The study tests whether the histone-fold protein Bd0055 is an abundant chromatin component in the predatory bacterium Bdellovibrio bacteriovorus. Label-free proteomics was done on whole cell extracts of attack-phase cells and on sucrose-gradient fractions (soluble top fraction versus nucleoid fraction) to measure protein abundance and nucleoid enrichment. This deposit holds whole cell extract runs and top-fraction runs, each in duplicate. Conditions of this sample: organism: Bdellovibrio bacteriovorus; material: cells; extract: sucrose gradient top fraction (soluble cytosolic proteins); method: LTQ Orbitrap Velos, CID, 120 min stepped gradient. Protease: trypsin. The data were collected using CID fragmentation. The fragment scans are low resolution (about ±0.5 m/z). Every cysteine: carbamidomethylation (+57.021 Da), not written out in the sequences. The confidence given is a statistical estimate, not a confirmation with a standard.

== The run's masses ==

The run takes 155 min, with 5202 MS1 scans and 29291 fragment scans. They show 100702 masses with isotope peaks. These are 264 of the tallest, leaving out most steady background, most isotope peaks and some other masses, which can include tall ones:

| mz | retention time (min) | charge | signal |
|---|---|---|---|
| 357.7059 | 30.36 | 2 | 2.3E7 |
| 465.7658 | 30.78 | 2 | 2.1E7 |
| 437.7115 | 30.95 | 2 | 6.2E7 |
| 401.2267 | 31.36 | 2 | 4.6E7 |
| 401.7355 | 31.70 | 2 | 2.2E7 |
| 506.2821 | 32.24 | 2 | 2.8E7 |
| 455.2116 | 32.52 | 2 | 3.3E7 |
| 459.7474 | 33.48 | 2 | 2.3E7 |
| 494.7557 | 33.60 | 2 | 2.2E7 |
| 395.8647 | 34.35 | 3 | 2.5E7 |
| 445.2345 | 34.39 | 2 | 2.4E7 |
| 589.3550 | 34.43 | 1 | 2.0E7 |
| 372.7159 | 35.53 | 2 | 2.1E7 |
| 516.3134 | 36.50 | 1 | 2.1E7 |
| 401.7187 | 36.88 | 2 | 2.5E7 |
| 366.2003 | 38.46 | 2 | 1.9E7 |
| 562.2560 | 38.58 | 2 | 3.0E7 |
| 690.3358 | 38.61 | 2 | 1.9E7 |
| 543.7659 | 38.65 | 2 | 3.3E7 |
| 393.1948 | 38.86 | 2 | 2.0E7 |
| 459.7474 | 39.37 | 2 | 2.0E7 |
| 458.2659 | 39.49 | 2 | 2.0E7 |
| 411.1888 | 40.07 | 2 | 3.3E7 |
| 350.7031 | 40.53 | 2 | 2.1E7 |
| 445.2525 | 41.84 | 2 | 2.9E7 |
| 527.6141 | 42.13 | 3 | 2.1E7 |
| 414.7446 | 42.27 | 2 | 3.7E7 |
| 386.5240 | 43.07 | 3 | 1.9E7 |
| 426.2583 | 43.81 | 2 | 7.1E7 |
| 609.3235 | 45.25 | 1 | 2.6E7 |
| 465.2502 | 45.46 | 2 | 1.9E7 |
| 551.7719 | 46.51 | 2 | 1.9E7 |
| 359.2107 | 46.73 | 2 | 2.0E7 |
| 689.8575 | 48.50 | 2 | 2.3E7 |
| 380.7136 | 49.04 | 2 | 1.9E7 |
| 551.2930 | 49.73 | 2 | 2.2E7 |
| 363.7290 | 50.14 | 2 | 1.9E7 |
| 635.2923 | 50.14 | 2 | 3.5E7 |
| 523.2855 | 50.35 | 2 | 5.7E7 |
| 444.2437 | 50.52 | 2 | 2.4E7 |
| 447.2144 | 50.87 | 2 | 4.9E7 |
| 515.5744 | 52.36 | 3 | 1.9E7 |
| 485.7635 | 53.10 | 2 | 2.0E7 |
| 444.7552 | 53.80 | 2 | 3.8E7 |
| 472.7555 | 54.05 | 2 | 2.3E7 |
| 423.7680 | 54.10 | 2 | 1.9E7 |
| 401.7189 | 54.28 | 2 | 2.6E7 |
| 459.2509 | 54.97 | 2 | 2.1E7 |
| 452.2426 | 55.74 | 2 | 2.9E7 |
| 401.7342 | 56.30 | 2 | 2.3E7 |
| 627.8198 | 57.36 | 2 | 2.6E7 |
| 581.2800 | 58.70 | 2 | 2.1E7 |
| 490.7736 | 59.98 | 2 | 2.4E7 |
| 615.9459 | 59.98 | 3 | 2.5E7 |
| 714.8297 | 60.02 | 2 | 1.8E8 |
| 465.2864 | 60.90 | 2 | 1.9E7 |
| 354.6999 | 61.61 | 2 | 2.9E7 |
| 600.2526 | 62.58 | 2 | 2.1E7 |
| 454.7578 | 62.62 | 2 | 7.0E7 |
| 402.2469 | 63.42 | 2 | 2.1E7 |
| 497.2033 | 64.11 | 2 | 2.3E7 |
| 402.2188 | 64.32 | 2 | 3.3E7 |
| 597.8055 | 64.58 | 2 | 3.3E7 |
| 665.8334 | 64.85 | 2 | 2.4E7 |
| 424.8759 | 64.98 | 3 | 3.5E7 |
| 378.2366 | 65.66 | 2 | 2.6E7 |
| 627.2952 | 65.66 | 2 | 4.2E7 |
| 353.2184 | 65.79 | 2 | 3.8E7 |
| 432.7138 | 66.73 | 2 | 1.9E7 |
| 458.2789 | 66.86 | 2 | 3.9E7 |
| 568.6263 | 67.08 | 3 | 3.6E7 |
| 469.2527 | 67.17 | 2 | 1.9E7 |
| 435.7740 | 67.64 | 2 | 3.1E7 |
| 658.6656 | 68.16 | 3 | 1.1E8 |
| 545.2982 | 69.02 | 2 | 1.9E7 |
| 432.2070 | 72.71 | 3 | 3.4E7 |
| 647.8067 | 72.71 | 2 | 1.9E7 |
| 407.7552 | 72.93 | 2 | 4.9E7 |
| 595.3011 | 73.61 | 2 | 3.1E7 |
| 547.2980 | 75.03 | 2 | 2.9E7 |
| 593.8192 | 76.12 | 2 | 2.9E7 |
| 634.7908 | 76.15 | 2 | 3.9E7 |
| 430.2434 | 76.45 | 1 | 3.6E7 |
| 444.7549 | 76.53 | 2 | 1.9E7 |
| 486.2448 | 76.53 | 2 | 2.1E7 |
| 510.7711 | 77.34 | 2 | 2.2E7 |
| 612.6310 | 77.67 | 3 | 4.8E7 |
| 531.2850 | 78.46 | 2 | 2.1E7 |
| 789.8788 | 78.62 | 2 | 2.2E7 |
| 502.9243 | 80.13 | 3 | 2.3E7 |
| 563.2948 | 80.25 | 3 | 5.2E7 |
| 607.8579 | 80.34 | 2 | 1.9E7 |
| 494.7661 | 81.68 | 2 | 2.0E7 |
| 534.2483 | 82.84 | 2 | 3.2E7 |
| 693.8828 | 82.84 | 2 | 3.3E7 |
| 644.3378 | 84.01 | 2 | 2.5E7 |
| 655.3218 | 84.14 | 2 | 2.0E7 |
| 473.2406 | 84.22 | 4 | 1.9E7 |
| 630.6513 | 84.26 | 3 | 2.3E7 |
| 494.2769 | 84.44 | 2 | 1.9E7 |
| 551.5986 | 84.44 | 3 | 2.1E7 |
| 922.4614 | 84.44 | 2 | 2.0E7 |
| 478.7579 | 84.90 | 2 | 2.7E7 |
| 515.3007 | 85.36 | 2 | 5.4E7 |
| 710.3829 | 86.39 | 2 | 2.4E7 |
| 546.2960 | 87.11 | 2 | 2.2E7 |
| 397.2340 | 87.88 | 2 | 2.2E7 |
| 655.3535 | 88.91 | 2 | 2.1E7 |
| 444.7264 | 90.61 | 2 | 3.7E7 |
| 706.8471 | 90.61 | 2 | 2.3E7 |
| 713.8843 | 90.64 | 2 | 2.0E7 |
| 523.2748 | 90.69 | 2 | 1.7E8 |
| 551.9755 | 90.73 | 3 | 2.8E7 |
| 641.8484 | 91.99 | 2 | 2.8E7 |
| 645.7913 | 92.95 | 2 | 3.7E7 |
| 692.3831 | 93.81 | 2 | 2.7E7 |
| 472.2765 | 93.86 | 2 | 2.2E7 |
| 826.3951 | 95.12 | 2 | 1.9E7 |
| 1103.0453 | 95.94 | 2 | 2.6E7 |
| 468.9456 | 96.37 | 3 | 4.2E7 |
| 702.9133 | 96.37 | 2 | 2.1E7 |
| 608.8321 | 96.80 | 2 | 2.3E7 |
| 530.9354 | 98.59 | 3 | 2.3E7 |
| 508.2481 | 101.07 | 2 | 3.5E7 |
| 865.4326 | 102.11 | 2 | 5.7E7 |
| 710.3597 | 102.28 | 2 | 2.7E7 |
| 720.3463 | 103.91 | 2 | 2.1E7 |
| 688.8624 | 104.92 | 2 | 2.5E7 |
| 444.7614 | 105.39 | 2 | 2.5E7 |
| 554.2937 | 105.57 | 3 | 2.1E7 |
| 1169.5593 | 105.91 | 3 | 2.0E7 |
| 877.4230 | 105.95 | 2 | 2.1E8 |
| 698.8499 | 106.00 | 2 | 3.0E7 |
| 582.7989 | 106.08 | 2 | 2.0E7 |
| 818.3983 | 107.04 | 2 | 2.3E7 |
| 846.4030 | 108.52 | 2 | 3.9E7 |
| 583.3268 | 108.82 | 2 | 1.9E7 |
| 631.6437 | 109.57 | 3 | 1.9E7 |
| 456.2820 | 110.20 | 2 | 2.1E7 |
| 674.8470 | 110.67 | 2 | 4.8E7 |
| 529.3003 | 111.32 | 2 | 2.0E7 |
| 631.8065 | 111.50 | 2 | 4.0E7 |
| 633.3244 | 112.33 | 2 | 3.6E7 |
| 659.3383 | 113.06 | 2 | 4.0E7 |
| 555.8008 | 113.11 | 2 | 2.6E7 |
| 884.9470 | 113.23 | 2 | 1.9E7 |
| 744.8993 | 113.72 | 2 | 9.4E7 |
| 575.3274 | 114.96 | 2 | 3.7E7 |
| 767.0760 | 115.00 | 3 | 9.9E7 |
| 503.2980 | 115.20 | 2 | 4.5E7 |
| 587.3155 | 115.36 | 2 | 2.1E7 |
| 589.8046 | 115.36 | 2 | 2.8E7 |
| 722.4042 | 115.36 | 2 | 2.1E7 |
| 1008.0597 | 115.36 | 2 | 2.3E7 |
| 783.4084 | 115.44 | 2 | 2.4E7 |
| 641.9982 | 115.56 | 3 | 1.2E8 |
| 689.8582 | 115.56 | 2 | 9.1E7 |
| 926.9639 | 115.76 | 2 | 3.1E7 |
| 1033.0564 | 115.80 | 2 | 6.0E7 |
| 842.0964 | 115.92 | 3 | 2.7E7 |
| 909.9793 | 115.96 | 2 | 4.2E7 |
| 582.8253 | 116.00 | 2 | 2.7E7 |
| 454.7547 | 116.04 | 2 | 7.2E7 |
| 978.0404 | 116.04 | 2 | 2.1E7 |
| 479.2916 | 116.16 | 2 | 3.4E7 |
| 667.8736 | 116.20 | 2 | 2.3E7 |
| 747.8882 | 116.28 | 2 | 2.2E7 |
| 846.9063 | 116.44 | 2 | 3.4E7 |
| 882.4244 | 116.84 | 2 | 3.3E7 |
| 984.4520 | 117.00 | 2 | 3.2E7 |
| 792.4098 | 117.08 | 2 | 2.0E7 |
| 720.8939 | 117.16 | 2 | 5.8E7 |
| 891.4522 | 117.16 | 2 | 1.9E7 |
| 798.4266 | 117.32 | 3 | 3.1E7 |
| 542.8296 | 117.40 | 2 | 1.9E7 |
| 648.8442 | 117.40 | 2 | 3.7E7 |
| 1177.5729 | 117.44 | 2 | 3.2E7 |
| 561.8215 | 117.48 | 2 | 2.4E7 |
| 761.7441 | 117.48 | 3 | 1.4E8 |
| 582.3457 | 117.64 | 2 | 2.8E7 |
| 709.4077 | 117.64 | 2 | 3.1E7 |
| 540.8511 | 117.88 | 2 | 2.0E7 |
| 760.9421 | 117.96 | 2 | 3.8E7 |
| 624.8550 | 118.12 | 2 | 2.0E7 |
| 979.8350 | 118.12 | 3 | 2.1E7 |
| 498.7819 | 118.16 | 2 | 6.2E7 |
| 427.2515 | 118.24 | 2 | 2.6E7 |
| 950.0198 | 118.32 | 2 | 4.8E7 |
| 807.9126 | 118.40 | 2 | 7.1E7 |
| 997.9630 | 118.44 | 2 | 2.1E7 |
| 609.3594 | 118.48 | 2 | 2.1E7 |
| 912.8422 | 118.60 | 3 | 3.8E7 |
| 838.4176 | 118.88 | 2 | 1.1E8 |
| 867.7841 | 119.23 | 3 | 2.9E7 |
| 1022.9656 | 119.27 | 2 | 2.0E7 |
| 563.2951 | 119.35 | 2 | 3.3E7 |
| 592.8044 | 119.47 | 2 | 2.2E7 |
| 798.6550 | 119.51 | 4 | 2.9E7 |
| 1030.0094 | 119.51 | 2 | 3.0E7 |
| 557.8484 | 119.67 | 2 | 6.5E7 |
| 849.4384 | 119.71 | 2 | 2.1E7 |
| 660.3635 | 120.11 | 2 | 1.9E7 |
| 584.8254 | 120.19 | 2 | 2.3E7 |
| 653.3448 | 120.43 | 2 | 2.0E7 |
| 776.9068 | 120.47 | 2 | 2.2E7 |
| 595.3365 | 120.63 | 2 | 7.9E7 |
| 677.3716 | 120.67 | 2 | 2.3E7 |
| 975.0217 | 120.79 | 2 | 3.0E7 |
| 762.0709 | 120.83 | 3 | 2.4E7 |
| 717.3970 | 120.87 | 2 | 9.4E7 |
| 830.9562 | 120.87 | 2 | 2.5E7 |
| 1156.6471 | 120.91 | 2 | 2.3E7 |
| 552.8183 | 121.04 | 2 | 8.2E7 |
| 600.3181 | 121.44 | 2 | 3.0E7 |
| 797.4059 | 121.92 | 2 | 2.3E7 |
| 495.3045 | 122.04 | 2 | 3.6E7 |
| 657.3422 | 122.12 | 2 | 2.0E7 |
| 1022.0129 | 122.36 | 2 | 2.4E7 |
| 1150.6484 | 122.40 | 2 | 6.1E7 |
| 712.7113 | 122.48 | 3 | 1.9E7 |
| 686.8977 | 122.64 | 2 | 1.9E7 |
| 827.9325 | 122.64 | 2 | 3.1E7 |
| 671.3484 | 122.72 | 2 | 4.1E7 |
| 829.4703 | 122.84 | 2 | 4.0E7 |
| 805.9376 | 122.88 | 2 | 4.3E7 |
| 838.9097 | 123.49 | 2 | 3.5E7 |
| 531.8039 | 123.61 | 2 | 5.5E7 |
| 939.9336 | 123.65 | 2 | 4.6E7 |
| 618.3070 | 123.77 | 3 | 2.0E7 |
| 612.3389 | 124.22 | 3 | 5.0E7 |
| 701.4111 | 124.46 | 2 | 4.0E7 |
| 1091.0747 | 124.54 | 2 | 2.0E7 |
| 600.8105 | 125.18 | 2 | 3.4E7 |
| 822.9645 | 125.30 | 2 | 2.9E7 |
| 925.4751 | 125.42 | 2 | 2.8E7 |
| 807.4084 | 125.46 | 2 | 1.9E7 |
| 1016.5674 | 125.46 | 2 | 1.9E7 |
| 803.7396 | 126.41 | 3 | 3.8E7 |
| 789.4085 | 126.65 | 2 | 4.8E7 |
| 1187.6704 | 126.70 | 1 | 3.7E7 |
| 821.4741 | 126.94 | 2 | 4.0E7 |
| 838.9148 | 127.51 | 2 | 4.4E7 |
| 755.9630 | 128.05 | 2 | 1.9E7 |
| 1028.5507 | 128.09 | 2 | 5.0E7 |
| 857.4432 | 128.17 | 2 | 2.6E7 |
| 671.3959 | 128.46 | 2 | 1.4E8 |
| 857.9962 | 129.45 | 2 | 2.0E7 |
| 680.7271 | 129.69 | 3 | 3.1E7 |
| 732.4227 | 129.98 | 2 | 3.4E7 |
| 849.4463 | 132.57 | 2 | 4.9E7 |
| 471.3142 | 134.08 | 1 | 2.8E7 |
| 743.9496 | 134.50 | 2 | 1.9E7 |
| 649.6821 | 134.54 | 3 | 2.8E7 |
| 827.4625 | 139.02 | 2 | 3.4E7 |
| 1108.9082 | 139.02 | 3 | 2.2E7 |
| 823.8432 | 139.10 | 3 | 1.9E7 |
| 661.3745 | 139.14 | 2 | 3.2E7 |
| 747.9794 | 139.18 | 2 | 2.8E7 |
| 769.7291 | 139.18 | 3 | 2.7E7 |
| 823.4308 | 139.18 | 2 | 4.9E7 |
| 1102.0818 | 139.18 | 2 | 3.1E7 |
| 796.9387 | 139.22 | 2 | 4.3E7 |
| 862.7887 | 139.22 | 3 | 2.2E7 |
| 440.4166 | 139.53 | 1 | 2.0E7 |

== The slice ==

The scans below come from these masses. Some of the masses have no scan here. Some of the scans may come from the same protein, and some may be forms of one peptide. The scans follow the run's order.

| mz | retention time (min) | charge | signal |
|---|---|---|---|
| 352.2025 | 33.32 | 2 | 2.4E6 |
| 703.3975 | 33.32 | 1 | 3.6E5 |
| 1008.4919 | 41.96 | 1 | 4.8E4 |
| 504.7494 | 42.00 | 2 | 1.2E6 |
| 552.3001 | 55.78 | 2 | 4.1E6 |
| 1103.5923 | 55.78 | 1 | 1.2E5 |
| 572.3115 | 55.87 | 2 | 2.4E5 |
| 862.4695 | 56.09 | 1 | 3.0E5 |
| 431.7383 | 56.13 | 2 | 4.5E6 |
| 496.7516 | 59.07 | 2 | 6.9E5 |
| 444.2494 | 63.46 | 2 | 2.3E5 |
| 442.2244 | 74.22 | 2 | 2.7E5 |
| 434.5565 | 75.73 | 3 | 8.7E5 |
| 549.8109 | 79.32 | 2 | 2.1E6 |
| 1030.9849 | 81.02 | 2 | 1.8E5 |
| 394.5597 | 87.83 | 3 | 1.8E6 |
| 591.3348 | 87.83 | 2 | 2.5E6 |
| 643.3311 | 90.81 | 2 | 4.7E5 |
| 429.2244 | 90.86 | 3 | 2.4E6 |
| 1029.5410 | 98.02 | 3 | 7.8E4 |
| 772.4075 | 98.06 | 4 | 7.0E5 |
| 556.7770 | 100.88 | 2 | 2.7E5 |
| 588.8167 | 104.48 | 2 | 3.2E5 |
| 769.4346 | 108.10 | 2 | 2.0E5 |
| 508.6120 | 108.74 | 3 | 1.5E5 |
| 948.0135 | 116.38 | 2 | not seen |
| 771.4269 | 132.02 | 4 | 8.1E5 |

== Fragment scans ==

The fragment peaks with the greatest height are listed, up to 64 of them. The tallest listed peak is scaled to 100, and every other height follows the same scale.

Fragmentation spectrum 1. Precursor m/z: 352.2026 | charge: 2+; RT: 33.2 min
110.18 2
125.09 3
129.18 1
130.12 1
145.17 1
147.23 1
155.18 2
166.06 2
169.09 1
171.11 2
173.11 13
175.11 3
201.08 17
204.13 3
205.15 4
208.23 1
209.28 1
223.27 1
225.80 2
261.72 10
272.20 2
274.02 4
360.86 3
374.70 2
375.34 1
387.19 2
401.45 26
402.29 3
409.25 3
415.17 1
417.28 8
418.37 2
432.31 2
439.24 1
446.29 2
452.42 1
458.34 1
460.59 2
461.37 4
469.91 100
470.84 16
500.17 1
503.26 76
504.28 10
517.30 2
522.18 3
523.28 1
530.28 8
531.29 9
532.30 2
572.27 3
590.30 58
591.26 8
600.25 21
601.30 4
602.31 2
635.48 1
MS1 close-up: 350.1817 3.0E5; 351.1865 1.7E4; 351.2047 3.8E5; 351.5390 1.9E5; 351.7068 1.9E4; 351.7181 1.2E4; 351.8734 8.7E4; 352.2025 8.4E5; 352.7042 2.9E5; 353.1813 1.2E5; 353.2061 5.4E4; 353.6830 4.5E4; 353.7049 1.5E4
Putative peptide: LSGEIGK
Conf.: 0.85
Runners-up: -
From: Serine--tRNA ligase (serS, Q6MRK1)
Peak annotations: a2 (173.11); b2 (201.08); y2 (204.13); b4 (387.19); y4 (446.29); y5 (503.26); y5 isotope (504.28); y6-H2O (572.27); y6 (590.30); y6 isotope (591.26)

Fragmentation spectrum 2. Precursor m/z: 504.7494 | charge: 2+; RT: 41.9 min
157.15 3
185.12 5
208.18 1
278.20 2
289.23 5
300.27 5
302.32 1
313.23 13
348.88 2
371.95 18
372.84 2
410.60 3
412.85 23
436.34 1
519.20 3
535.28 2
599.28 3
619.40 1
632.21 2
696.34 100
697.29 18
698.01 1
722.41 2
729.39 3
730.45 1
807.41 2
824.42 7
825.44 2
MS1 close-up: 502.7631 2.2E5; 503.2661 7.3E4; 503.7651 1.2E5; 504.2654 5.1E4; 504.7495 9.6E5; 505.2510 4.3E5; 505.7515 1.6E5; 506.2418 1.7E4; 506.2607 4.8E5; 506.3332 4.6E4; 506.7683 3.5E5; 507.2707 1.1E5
Putative peptide: ALQPYM[+15.9949]GGR
Conf.: 0.99
Runners-up: -
From: Serine--tRNA ligase (serS, Q6MRK1)
Peak annotations: b2 (185.12); y3 (289.23); y5++ (300.27); b3 (313.23); y7++ (412.85); y5 (599.28); y6 (696.34); y6 isotope (697.29); y7 (824.42); y7 isotope (825.44)

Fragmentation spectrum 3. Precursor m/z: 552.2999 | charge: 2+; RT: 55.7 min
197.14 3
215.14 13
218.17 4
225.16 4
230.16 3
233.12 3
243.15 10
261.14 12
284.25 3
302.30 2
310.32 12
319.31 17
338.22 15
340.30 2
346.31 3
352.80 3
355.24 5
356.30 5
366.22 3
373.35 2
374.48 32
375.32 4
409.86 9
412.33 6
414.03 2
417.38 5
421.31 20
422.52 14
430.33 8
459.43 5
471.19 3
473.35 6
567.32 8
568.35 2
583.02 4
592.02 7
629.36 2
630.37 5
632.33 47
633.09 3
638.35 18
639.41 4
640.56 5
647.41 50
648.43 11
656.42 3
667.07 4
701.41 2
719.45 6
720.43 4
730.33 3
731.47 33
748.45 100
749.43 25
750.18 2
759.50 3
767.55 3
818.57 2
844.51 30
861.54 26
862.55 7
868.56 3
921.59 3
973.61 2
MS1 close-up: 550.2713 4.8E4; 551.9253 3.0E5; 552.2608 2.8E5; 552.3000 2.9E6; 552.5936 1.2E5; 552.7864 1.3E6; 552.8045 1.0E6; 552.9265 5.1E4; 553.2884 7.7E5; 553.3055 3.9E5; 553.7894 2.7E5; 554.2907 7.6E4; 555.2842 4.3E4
Putative peptide: ELITQAETAK
Conf.: 0.99
Runners-up: -
From: Serine--tRNA ligase (serS, Q6MRK1)
Peak annotations: a2 (215.14); y2 (218.17); b2-H2O (225.16); b2 (243.15); y3-NH3 (302.30); y3 (319.31); b3-H2O (338.22); b3 (356.30); y4-H2O (430.33); b5-H2O (567.32); y6-H2O (629.36); y6-NH3 (630.37); b6-H2O (638.35); y6 (647.41); y6 isotope (648.43); b6 (656.42); y7 (748.45); y7 isotope (749.43); y8-NH3 (844.51); y8 (861.54); y8 isotope (862.55); b8-H2O (868.56)

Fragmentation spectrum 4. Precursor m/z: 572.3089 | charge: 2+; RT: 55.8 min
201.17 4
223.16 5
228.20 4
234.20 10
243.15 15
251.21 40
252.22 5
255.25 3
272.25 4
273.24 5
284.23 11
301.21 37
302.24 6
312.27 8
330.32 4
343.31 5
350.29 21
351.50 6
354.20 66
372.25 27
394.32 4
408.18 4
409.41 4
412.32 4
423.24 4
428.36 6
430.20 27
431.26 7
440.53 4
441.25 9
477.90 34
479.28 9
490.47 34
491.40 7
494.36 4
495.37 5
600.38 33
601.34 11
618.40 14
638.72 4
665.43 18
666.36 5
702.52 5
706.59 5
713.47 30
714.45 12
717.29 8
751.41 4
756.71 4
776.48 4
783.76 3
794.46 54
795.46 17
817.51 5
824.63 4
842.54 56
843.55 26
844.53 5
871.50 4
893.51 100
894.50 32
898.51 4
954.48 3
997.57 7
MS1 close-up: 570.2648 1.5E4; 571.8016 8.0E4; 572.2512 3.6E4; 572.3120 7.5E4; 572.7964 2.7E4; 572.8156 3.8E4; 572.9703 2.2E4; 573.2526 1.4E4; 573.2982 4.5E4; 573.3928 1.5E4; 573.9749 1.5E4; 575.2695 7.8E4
Putative peptide: LHVEGNTFVK
Conf.: 0.99
Runners-up: -
From: Cell wall surface anchor family protein (Bd1712, Q6MMC4)
Peak annotations: a2 (223.16); y2-H2O (228.20); b2-NH3 (234.20); b2 (251.21); b3 (350.29); b4 (479.28); y4 (494.36); y6 (665.43); y6 isotope (666.36); b7 (751.41); y7-H2O (776.48); y7 (794.46); y7 isotope (795.46); y8 (893.51); y8 isotope (894.50); b8 (898.51); b9 (997.57)

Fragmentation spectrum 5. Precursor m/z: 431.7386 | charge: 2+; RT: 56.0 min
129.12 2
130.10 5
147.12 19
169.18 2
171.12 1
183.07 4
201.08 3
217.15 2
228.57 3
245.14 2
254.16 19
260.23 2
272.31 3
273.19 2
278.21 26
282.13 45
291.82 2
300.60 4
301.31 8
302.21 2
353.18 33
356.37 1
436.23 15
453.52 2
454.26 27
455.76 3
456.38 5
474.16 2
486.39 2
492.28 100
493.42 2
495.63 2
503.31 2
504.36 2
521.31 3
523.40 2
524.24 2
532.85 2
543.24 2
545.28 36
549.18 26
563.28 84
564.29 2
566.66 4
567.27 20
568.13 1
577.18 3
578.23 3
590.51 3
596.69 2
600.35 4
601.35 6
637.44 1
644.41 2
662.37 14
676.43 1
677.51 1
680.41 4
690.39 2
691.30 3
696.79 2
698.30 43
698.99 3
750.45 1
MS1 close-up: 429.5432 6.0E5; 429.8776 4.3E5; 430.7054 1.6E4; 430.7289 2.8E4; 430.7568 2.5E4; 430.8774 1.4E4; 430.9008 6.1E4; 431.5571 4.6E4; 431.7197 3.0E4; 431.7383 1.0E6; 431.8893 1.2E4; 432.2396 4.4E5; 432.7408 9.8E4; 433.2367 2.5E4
Putative peptide: EAVATIMK
Conf.: 0.99
Runners-up: -
From: Large ribosomal subunit protein bL17 (rplQ, Q6MJ37)
Peak annotations: y1-H2O (129.12); y1-NH3 (130.10); y1 (147.12); b2-H2O (183.07); b2 (201.08); a3 (272.31); y2 (278.21); b3-H2O or y5++ (282.13); b4-H2O (353.18); b5-H2O (454.26); y4 (492.28); y4 isotope (493.42); y5 (563.28); y5 isotope (564.29); b6-H2O (567.27); b6-H2O isotope (568.13); y6-H2O (644.41); y6 (662.37); b7-H2O (698.30)

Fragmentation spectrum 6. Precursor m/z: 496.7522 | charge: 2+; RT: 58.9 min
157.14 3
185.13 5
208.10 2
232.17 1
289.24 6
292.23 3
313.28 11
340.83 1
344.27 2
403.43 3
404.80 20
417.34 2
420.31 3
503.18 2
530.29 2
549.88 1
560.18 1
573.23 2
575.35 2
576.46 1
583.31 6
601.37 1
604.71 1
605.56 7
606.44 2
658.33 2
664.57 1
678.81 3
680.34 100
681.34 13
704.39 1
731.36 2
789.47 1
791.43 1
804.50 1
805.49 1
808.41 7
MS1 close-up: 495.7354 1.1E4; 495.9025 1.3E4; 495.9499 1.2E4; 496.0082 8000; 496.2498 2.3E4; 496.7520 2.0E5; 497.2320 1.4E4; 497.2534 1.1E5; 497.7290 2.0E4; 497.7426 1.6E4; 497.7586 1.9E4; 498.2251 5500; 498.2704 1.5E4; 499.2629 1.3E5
Relative to scan 2, this peptide measures about 15.99 Da lighter. The peaks in common include that scan's b2, b3 and y3. Moved by the same mass, divided by the ion's charge: that scan's y5 to 583.31, y5++ to 292.23, y6 to 680.34, y7 to 808.41, y7++ to 404.80.
Putative peptide: ALQPYMGGR
Conf.: 0.99
Runners-up: -
From: Serine--tRNA ligase (serS, Q6MRK1)
Peak annotations: b2 (185.13); y3 (289.24); y5++ (292.23); b3 (313.28); y7++ (404.80); y4 (420.31); y5 (583.31); y6 (680.34); y6 isotope (681.34); b6 (704.39); y7 (808.41)

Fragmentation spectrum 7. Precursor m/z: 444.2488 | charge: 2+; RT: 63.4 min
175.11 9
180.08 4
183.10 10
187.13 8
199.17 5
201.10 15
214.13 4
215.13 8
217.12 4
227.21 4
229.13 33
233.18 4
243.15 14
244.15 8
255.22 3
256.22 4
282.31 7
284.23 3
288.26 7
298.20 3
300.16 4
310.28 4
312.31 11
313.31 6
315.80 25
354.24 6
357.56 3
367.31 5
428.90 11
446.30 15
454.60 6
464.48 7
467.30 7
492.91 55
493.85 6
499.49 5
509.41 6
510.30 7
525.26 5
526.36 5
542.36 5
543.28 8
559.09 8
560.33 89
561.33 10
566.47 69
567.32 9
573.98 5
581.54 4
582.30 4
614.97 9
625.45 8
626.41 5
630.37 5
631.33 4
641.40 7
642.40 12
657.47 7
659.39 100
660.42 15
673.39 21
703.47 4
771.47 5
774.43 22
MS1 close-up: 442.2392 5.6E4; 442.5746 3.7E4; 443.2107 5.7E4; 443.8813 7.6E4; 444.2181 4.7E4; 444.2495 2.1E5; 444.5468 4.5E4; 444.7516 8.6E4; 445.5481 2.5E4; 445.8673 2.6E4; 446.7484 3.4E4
Putative peptide: LDVNGTLR
Conf.: 0.98
Runners-up: -
From: Cell wall surface anchor family protein (Bd1712, Q6MMC4)
Peak annotations: y1 (175.11); a2 (201.10); b2 (229.13); y2 (288.26); a3 (300.16); b3-H2O (310.28); y4 (446.30); y5-H2O (542.36); y5-NH3 (543.28); y5 (560.33); y5 isotope (561.33); y6-H2O (641.40); y6-NH3 (642.40); y6 (659.39); y6 isotope (660.42); y7 (774.43)

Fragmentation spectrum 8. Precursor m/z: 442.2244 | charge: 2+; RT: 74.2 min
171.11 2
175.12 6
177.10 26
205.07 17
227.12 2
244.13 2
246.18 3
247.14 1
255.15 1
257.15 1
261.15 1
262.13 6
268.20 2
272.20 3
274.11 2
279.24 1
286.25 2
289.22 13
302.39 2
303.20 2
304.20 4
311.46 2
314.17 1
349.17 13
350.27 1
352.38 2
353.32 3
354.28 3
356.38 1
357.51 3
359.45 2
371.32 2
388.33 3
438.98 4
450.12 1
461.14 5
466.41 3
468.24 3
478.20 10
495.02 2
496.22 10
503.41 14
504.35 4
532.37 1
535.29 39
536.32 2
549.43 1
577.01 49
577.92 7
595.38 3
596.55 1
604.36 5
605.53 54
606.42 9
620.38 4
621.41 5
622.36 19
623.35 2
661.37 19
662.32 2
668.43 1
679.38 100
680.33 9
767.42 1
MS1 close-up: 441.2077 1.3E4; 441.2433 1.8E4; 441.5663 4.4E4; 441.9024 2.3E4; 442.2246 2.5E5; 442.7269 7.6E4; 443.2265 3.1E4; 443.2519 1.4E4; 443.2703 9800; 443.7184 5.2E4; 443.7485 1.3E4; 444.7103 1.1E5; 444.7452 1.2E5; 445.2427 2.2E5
Putative peptide: GFGSFVNR
Conf.: 0.99
Runners-up: -
From: DNA-binding protein HU (Bd0711, Q6MPX7)
Peak annotations: y1 (175.12); a2 (177.10); b2 (205.07); b3 (262.13); y4++ (268.20); y2-NH3 (272.20); y2 (289.22); b4 (349.17); b4 isotope (350.27); y3 (388.33); a5 (468.24); b5-H2O (478.20); b5 (496.22); y4 (535.29); y4 isotope (536.32); b6 (595.38); b6 isotope (596.55); y5-H2O (604.36); y5 (622.36); y5 isotope (623.35); y6-H2O (661.37); y6 (679.38); y6 isotope (680.33)

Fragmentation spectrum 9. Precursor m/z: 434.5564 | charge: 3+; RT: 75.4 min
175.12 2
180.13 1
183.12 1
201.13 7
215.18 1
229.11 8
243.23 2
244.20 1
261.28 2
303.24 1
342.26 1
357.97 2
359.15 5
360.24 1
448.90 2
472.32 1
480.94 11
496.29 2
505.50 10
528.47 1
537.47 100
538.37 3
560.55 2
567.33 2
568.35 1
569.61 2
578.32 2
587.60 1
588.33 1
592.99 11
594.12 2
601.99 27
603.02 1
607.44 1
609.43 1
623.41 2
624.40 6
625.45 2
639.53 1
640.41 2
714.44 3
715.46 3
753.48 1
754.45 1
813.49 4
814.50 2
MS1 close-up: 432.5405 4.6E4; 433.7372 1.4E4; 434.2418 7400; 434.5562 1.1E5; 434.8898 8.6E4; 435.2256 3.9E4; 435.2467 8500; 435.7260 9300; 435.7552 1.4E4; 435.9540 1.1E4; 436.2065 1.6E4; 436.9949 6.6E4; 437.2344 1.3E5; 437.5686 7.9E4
Putative peptide: VELM[+15.9949]VFAHPDK
Conf.: 0.99
Runners-up: -
From: Serine--tRNA ligase (serS, Q6MRK1)
Peak annotations: a2 (201.13); b2 (229.11); y8++ (480.94); y9++ (537.47); y5 (567.33); y10-H2O++ (592.99); y10++ (601.99); y6 (714.44); y7 (813.49); y7 isotope (814.50)

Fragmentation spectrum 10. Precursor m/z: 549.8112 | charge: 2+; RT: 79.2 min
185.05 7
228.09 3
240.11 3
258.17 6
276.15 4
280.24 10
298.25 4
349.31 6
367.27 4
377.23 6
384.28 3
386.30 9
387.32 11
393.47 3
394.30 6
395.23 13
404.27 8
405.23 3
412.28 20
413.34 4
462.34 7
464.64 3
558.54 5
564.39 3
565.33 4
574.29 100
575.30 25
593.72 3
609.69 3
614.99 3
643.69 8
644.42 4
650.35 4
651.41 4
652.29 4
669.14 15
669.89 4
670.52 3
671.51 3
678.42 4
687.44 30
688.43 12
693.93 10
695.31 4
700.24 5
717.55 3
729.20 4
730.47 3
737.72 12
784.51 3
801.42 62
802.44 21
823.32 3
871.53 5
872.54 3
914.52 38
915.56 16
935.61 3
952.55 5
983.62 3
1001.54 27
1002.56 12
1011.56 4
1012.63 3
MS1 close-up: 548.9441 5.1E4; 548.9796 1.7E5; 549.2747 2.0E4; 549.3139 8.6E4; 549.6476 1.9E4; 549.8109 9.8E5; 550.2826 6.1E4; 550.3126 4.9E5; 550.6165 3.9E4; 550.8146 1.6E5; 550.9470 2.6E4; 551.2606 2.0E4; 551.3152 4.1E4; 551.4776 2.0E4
Putative peptide: unknown

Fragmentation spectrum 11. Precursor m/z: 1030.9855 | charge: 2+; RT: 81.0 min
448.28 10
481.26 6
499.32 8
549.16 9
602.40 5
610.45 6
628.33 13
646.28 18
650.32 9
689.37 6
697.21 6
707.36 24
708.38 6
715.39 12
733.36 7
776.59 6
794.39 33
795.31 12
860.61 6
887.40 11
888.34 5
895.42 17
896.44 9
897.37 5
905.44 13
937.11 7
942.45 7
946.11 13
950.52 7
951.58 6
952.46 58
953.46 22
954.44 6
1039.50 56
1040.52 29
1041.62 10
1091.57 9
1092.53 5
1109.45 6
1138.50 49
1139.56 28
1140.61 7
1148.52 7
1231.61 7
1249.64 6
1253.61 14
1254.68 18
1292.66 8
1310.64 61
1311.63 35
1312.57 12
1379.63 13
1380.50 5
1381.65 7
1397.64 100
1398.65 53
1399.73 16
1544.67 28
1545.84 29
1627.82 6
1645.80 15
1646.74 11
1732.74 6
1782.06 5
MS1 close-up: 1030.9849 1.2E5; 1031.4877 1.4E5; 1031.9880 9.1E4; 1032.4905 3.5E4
Putative peptide: LGTGSTFSGDVSGTSGTTSVDK
Conf.: 0.99
Runners-up: -
From: Cell wall surface anchor family protein (Bd1712, Q6MMC4)
Peak annotations: y4 (448.28); b6-H2O (499.32); y5 (549.16); b7-H2O (646.28); y6 (650.32); y7-H2O (689.37); y7 (707.36); y7 isotope (708.38); b8-H2O (733.36); y8 (794.39); y8 isotope (795.31); y9 or a10 (895.42); b10-H2O (905.44); y20-H2O++ (937.11); y20++ (946.11); y10 (952.46); y10 isotope (953.46); y11 (1039.50); y11 isotope (1040.52); b12-H2O (1091.57); b12 (1109.45); y12 (1138.50); y12 isotope (1139.56); b13-H2O (1148.52); b14-H2O (1249.64); y13 (1253.61); y14-H2O (1292.66); y14 (1310.64); y14 isotope (1311.63); y15-H2O (1379.63); y15-H2O isotope (1380.50); y15 (1397.64); y15 isotope (1398.65); y16 (1544.67); y16 isotope (1545.84); y17-H2O (1627.82); y17 (1645.80); y17 isotope (1646.74); y18 (1732.74)

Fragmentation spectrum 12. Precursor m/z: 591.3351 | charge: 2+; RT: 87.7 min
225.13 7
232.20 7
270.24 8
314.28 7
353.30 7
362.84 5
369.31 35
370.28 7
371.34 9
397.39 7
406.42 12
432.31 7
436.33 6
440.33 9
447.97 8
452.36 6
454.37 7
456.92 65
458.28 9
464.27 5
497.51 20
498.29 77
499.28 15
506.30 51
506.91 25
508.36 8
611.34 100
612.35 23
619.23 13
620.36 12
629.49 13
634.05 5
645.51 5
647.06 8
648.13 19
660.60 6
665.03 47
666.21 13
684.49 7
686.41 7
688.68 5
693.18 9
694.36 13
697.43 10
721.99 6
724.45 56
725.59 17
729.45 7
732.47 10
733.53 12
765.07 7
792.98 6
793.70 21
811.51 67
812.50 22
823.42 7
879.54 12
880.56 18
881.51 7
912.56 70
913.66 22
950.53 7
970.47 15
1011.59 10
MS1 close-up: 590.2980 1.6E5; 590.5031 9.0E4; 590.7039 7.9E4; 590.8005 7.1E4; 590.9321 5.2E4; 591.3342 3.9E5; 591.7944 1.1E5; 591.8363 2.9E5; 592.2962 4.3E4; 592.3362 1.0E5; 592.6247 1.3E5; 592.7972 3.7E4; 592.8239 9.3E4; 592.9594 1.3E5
Putative peptide: GLVTSLIEHGR
Conf.: 0.99
Runners-up: -
From: Large ribosomal subunit protein bL17 (rplQ, Q6MJ37)
Peak annotations: y2 (232.20); b3 (270.24); b4-H2O (353.30); y6++ (362.84); y3 (369.31); y3 isotope (370.28); b4 (371.34); y7++ (406.42); b5-H2O (440.33); y8-H2O++ (447.97); y8++ (456.92); b5 (458.28); y9-H2O++ (497.51); y4 (498.29); y4 isotope (499.28); y9++ (506.30); y5 (611.34); y5 isotope (612.35); b7 (684.49); y6 (724.45); y6 isotope (725.59); y7 (811.51); y7 isotope (812.50); y8 (912.56); y8 isotope (913.66); b9 (950.53); y9 (1011.59)

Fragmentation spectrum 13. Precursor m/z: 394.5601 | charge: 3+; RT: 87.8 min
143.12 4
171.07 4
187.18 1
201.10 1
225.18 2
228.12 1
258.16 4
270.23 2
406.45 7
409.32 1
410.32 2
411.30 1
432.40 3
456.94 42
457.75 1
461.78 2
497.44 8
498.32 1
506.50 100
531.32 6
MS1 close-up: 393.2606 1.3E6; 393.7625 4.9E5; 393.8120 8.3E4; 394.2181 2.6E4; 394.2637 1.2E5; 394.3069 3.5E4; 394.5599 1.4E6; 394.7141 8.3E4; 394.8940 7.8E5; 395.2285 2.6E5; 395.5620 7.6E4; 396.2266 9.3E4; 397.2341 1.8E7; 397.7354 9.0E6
Same neutral mass as scan 12, at another charge and at about the same time. Recurring here: scan 12's y7++, y8++ and y9++.
Putative peptide: GLVTSLIEHGR
Conf.: 0.90
Runners-up: -
From: Large ribosomal subunit protein bL17 (rplQ, Q6MJ37)
Peak annotations: a2 (143.12); b2 (171.07); y7++ (406.45); y8++ (456.94); y9-H2O++ (497.44); y9++ (506.50)

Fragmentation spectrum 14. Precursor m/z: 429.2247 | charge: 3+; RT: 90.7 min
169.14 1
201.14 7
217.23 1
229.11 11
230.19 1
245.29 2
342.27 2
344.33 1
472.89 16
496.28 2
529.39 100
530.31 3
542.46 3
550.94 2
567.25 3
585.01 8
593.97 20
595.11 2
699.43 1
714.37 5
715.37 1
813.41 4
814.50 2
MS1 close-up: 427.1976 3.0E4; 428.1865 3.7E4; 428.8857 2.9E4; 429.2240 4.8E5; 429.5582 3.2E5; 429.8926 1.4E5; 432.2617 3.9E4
Against scan 9, the neutral mass is about 16.00 Da lighter. Shared peaks include that scan's b2, y5, y6 and y7. Shifted by that mass, divided by the ion's charge: scan 9's y8++ to 472.89, y9++ to 529.39, y10++ to 593.97.
Putative peptide: VELMVFAHPDK
Conf.: 0.99
Runners-up: -
From: Serine--tRNA ligase (serS, Q6MRK1)
Peak annotations: a2 (201.14); b2 (229.11); y8++ (472.89); y4 (496.28); y9++ (529.39); y5 (567.25); y10-H2O++ (585.01); y10++ (593.97); y6 (714.37); y6 isotope (715.37); y7 (813.41); y7 isotope (814.50)

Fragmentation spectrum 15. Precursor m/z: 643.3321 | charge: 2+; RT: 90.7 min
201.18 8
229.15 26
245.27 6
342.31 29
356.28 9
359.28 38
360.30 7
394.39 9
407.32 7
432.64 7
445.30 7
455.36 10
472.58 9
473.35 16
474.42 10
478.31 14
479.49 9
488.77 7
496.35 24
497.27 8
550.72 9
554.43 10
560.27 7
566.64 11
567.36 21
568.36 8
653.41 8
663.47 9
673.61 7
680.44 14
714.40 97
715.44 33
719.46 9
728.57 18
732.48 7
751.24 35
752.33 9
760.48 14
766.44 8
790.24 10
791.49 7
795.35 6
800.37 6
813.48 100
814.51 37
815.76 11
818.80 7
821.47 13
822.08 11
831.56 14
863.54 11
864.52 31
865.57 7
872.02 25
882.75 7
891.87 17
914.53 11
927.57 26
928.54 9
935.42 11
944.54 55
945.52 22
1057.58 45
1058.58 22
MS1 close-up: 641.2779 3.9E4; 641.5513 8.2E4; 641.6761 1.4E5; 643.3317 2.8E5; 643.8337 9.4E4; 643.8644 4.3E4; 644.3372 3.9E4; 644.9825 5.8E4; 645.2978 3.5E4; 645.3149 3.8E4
The same neutral mass as scan 14, in a different charge state and at about the same time. The peaks in common include that scan's b2, y4, y5, y6 and y7.
Putative peptide: VELMVFAHPDK
Conf.: 0.99
Runners-up: -
From: Serine--tRNA ligase (serS, Q6MRK1)
Peak annotations: a2 (201.18); b2 (229.15); y2-NH3 (245.27); b3 (342.31); y3 (359.28); y3 isotope (360.30); y7++ (407.32); a4 (445.30); b4-H2O (455.36); b4 (473.35); y4-H2O (478.31); y4 (496.35); y4 isotope (497.27); b5-H2O (554.43); y5 (567.36); y5 isotope (568.36); y6 (714.40); y6 isotope (715.44); b6 (719.46); y7-H2O (795.35); y7 (813.48); y7 isotope (814.51); b8 (927.57); b8 isotope (928.54); y8 (944.54); y8 isotope (945.52); y9 (1057.58); y9 isotope (1058.58)

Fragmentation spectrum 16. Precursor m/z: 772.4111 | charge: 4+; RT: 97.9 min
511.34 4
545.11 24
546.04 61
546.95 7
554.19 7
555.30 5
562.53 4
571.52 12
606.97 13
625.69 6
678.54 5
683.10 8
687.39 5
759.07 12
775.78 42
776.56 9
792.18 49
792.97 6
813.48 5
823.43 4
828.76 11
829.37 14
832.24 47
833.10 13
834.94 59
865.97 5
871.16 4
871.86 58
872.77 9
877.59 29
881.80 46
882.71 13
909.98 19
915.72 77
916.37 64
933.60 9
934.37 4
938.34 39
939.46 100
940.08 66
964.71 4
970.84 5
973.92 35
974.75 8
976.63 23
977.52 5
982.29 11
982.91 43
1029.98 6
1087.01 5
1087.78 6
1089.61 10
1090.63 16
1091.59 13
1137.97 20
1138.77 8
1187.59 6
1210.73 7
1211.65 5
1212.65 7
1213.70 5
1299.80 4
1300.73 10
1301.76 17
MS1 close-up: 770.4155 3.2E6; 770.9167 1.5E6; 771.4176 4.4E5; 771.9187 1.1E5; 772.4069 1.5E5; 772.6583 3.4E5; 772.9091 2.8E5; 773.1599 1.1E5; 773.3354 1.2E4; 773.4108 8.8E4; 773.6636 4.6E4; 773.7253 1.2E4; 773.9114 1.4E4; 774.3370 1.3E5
Putative peptide: AAEADQQVTNLALVIPNKPHSSVPVGSSEK
Conf.: 0.99
Runners-up: -
From: Serine--tRNA ligase (serS, Q6MRK1)
Peak annotations: b11++ (571.52); b12++ (606.97); y22+++ (759.07); y15++ (775.78); y23+++ (792.18); b8 (813.48); y16++ (832.24); b17-H2O++ (865.97); y17++ (881.80); y26+++ (915.72); y18++ (938.34); b18++ or y27+++ (939.46); y19++ (973.92); y10 (976.63); y10 isotope (977.52); y28+++ (982.29); y21++ (1087.01); b21-H2O++ (1090.63); y22++ (1137.97); y12 (1210.73); y12 isotope (1211.65); b12 (1212.65); b12 isotope (1213.70)

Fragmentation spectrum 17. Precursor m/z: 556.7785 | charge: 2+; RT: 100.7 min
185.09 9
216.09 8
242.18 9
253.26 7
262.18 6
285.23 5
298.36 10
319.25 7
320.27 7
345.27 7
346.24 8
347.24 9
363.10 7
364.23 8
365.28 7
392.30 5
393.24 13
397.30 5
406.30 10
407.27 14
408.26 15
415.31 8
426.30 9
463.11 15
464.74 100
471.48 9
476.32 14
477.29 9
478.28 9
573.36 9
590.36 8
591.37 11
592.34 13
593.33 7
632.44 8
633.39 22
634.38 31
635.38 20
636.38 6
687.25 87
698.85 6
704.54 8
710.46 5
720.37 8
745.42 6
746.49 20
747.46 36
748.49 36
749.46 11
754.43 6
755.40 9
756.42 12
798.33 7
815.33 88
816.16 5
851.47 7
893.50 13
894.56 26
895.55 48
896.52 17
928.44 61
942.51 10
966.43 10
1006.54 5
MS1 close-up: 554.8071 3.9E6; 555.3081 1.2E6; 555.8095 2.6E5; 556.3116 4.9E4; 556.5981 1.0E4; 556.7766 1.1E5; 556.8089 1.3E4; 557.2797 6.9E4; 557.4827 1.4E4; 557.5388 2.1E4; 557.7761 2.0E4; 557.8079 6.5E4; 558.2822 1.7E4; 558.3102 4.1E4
Putative peptide: ALIQFM[+15.9949]MDK
Conf.: 0.95
Runners-up: ALIQFMM[+15.9949]DK (confidence 0.05)
The fragments leave the site open.
From: Serine--tRNA ligase (serS, Q6MRK1)
Peak annotations for the first candidate: b2 (185.09); y2 (262.18); b3 (298.36); y3 (393.24); b4-H2O or y6++ (408.26); b4 (426.30); y7++ (464.74); b5 (573.36); y5 (687.25); b6 (720.37); y6-NH3 (798.33); y6 (815.33); y6 isotope (816.16); b7 (851.47); y7 (928.44); b8 (966.43)

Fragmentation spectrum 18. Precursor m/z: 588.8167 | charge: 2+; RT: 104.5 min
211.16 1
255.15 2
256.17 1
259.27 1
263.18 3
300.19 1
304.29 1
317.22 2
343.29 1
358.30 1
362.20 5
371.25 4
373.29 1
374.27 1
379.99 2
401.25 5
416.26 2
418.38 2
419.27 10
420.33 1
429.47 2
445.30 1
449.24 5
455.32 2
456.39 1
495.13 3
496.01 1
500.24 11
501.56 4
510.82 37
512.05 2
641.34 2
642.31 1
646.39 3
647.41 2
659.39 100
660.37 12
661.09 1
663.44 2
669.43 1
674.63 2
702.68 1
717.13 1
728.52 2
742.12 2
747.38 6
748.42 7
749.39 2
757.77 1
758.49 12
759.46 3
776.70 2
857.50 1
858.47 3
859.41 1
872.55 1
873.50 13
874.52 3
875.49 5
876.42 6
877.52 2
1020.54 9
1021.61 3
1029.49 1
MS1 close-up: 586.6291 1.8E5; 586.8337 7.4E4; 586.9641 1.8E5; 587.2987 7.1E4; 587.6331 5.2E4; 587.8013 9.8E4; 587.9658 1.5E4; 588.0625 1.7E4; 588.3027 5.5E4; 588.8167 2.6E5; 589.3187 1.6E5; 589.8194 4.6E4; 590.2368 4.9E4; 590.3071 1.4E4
Putative peptide: GVFDVPIGSGTK
Conf.: 0.99
Runners-up: -
From: Cell wall surface anchor family protein (Bd1712, Q6MMC4)
Peak annotations: b4-H2O (401.25); b4 (419.27); b4 isotope (420.33); y5 (449.24); b5-H2O (500.24); y10++ (510.82); y7-H2O (641.34); y7 (659.39); y7 isotope (660.37); y8 (758.49); y8 isotope (759.46); y9 (873.50); y9 isotope (874.52); y10 (1020.54); y10 isotope (1021.61)

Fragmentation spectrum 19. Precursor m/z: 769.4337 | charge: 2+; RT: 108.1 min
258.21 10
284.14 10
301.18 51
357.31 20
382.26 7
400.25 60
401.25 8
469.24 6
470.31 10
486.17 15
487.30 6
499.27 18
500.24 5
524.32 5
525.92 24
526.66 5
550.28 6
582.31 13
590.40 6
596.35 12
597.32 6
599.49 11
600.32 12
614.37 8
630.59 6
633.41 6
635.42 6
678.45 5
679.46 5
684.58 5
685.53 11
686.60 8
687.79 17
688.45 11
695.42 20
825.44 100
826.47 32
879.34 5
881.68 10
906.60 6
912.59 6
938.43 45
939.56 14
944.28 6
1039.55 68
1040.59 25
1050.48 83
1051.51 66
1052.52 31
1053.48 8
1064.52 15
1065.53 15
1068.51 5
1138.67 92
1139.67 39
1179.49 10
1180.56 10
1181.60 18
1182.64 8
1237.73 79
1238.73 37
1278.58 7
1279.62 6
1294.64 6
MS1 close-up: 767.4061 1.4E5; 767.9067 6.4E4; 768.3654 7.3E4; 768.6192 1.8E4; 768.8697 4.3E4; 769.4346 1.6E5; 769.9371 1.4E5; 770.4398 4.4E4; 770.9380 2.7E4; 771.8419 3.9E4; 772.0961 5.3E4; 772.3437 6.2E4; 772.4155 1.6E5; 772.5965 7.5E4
Putative peptide: YHVVTLPEELPLK
Conf.: 0.99
Runners-up: -
From: arsenite-transporting ATPase (Bd3763, Q6MH02)
Peak annotations: b2 (301.18); y3 (357.31); b3-H2O (382.26); b3 (400.25); b3 isotope (401.25); y4 (470.31); b4 (499.27); b4 isotope (500.24); b5-H2O or y5-NH3 (582.31); y5 (599.49); b5 (600.32); b6-H2O (695.42); y7 (825.44); y7 isotope (826.47); y8 (938.43); y9 (1039.55); y9 isotope (1040.59); b9-H2O (1050.48); b9-H2O isotope (1051.51); b9 (1068.51); y10 (1138.67); y10 isotope (1139.67); b10 (1181.60); b10 isotope (1182.64); y11 (1237.73); y11 isotope (1238.73); b11 (1278.58); b11 isotope (1279.62)

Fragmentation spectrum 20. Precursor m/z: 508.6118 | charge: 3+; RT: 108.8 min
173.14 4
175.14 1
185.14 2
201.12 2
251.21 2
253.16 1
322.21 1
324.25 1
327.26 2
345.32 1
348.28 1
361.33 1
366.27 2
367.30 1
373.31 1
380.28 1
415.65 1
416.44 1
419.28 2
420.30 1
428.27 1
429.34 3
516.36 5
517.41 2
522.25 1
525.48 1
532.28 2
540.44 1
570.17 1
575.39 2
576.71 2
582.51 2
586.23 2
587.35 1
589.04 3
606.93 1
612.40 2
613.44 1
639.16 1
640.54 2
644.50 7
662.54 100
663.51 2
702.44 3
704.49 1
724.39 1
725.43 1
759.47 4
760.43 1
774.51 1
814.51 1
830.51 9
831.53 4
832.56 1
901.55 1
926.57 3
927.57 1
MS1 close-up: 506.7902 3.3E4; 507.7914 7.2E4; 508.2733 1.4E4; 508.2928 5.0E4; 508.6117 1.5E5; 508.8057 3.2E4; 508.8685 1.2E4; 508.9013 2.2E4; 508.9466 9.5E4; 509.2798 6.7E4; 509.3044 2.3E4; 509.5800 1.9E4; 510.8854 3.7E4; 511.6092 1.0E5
Putative peptide: TVFIHPPSIDELR
Conf.: 0.95
Runners-up: -
From: Guanylate kinase (gmk, P60549)
Peak annotations: a2 (173.14); b2 (201.12); y10++ (589.04); y11++ (662.54); y8 (926.57); y8 isotope (927.57)

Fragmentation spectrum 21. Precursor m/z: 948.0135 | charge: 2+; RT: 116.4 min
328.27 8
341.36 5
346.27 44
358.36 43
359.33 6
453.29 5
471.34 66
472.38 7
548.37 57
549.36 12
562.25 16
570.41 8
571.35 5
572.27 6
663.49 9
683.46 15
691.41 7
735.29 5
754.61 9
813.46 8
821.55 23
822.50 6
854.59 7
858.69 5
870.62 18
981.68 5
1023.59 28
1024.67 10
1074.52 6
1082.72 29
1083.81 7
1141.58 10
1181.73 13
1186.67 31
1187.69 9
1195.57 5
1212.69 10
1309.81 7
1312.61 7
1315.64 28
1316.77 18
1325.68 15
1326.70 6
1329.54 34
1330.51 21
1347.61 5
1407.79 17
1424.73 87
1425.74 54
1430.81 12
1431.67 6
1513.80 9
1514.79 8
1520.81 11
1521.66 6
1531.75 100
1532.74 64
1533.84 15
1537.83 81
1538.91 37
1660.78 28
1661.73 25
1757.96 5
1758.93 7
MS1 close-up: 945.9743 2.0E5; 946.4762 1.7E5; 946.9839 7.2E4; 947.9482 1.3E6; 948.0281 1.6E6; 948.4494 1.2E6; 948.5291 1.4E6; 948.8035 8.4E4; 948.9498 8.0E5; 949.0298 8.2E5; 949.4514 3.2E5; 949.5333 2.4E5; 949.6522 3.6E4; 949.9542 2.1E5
Putative peptide: AAEADQQVTNLALVIPNK
Conf.: 0.99
Runners-up: -
From: Serine--tRNA ligase (serS, Q6MRK1)
Peak annotations: y3-NH3 (341.36); y3 (358.36); y3 isotope (359.33); y4-H2O (453.29); y4 (471.34); y4 isotope (472.38); y5 (570.41); y6 (683.46); y7 (754.61); b8 (813.46); y9 (981.68); y10 (1082.72); y10 isotope (1083.81); b11 (1141.58); y11 (1181.73); b12-NH3 (1195.57); b12 (1212.69); y12 (1309.81); b13 (1325.68); b13 isotope (1326.70); b14-NH3 (1407.79); b14 (1424.73); b14 isotope (1425.74); b15-NH3 (1520.81); b15-NH3 isotope (1521.66); b15 (1537.83); b15 isotope (1538.91)

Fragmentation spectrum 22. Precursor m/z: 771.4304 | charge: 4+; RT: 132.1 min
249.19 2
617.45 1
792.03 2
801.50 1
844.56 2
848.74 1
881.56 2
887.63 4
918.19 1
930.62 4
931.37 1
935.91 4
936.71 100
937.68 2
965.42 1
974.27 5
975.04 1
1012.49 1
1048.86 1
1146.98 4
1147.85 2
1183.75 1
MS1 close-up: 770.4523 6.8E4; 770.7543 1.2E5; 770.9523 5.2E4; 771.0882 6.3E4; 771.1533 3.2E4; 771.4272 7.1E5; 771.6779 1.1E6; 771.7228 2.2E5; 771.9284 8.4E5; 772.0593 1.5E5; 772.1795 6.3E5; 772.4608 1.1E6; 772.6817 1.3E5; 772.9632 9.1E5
Putative peptide: no confident match

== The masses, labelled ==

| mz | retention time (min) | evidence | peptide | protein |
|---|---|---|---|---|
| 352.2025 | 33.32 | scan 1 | LSGEIGK | serS |
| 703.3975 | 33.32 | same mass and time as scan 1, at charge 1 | LSGEIGK | serS |
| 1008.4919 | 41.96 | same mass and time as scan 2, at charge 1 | ALQPYM[+15.9949]GGR | serS |
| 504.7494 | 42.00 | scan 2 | ALQPYM[+15.9949]GGR | serS |
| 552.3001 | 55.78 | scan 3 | ELITQAETAK | serS |
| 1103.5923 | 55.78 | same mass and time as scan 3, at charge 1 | ELITQAETAK | serS |
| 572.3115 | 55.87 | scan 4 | LHVEGNTFVK | Cell wall surface anchor family protein (Q6MMC4) |
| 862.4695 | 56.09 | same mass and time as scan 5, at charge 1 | EAVATIMK | rplQ |
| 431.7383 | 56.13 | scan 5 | EAVATIMK | rplQ |
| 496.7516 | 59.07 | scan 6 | ALQPYMGGR | serS |
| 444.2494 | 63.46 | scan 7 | LDVNGTLR | Cell wall surface anchor family protein (Q6MMC4) |
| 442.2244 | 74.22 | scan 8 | GFGSFVNR | DNA-binding protein HU (Q6MPX7) |
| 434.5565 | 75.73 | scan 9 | VELM[+15.9949]VFAHPDK | serS |
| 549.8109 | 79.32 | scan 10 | unassigned | - |
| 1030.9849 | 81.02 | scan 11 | LGTGSTFSGDVSGTSGTTSVDK | Cell wall surface anchor family protein (Q6MMC4) |
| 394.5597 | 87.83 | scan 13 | GLVTSLIEHGR | rplQ |
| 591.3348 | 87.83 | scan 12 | GLVTSLIEHGR | rplQ |
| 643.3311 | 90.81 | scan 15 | VELMVFAHPDK | serS |
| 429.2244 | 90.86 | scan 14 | VELMVFAHPDK | serS |
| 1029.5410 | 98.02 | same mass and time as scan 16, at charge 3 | AAEADQQVTNLALVIPNKPHSSVPVGSSEK | serS |
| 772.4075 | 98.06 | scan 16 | AAEADQQVTNLALVIPNKPHSSVPVGSSEK | serS |
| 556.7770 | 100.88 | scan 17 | ALIQFM[+15.9949]MDK (site uncertain) | serS |
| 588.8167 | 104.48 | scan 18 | GVFDVPIGSGTK | Cell wall surface anchor family protein (Q6MMC4) |
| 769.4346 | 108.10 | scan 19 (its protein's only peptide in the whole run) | YHVVTLPEELPLK | arsenite-transporting ATPase (Q6MH02) (rests on one peptide) |
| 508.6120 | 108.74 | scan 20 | TVFIHPPSIDELR | gmk |
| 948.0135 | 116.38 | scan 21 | AAEADQQVTNLALVIPNK | serS |
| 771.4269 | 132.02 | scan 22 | unassigned | - |

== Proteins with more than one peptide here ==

- Scans 1, 2, 3, 6, 9, 14, 15, 16, 17 and 21: 7 peptides of Serine--tRNA ligase (serS, Q6MRK1). These scans cover residues 47-56, 62-68, 97-126, 183-191, 291-301 and 418-426 of its 431 residues.
- Scans 4, 7, 11 and 18: 4 peptides of Cell wall surface anchor family protein (Bd1712, Q6MMC4). These scans cover residues 79-90, 703-724, 1143-1152 and 1218-1225 of its 1365 residues.
- Scans 5, 12 and 13: 2 peptides of Large ribosomal subunit protein bL17 (rplQ, Q6MJ37). These scans cover residues 24-34 and 75-82 of its 181 residues.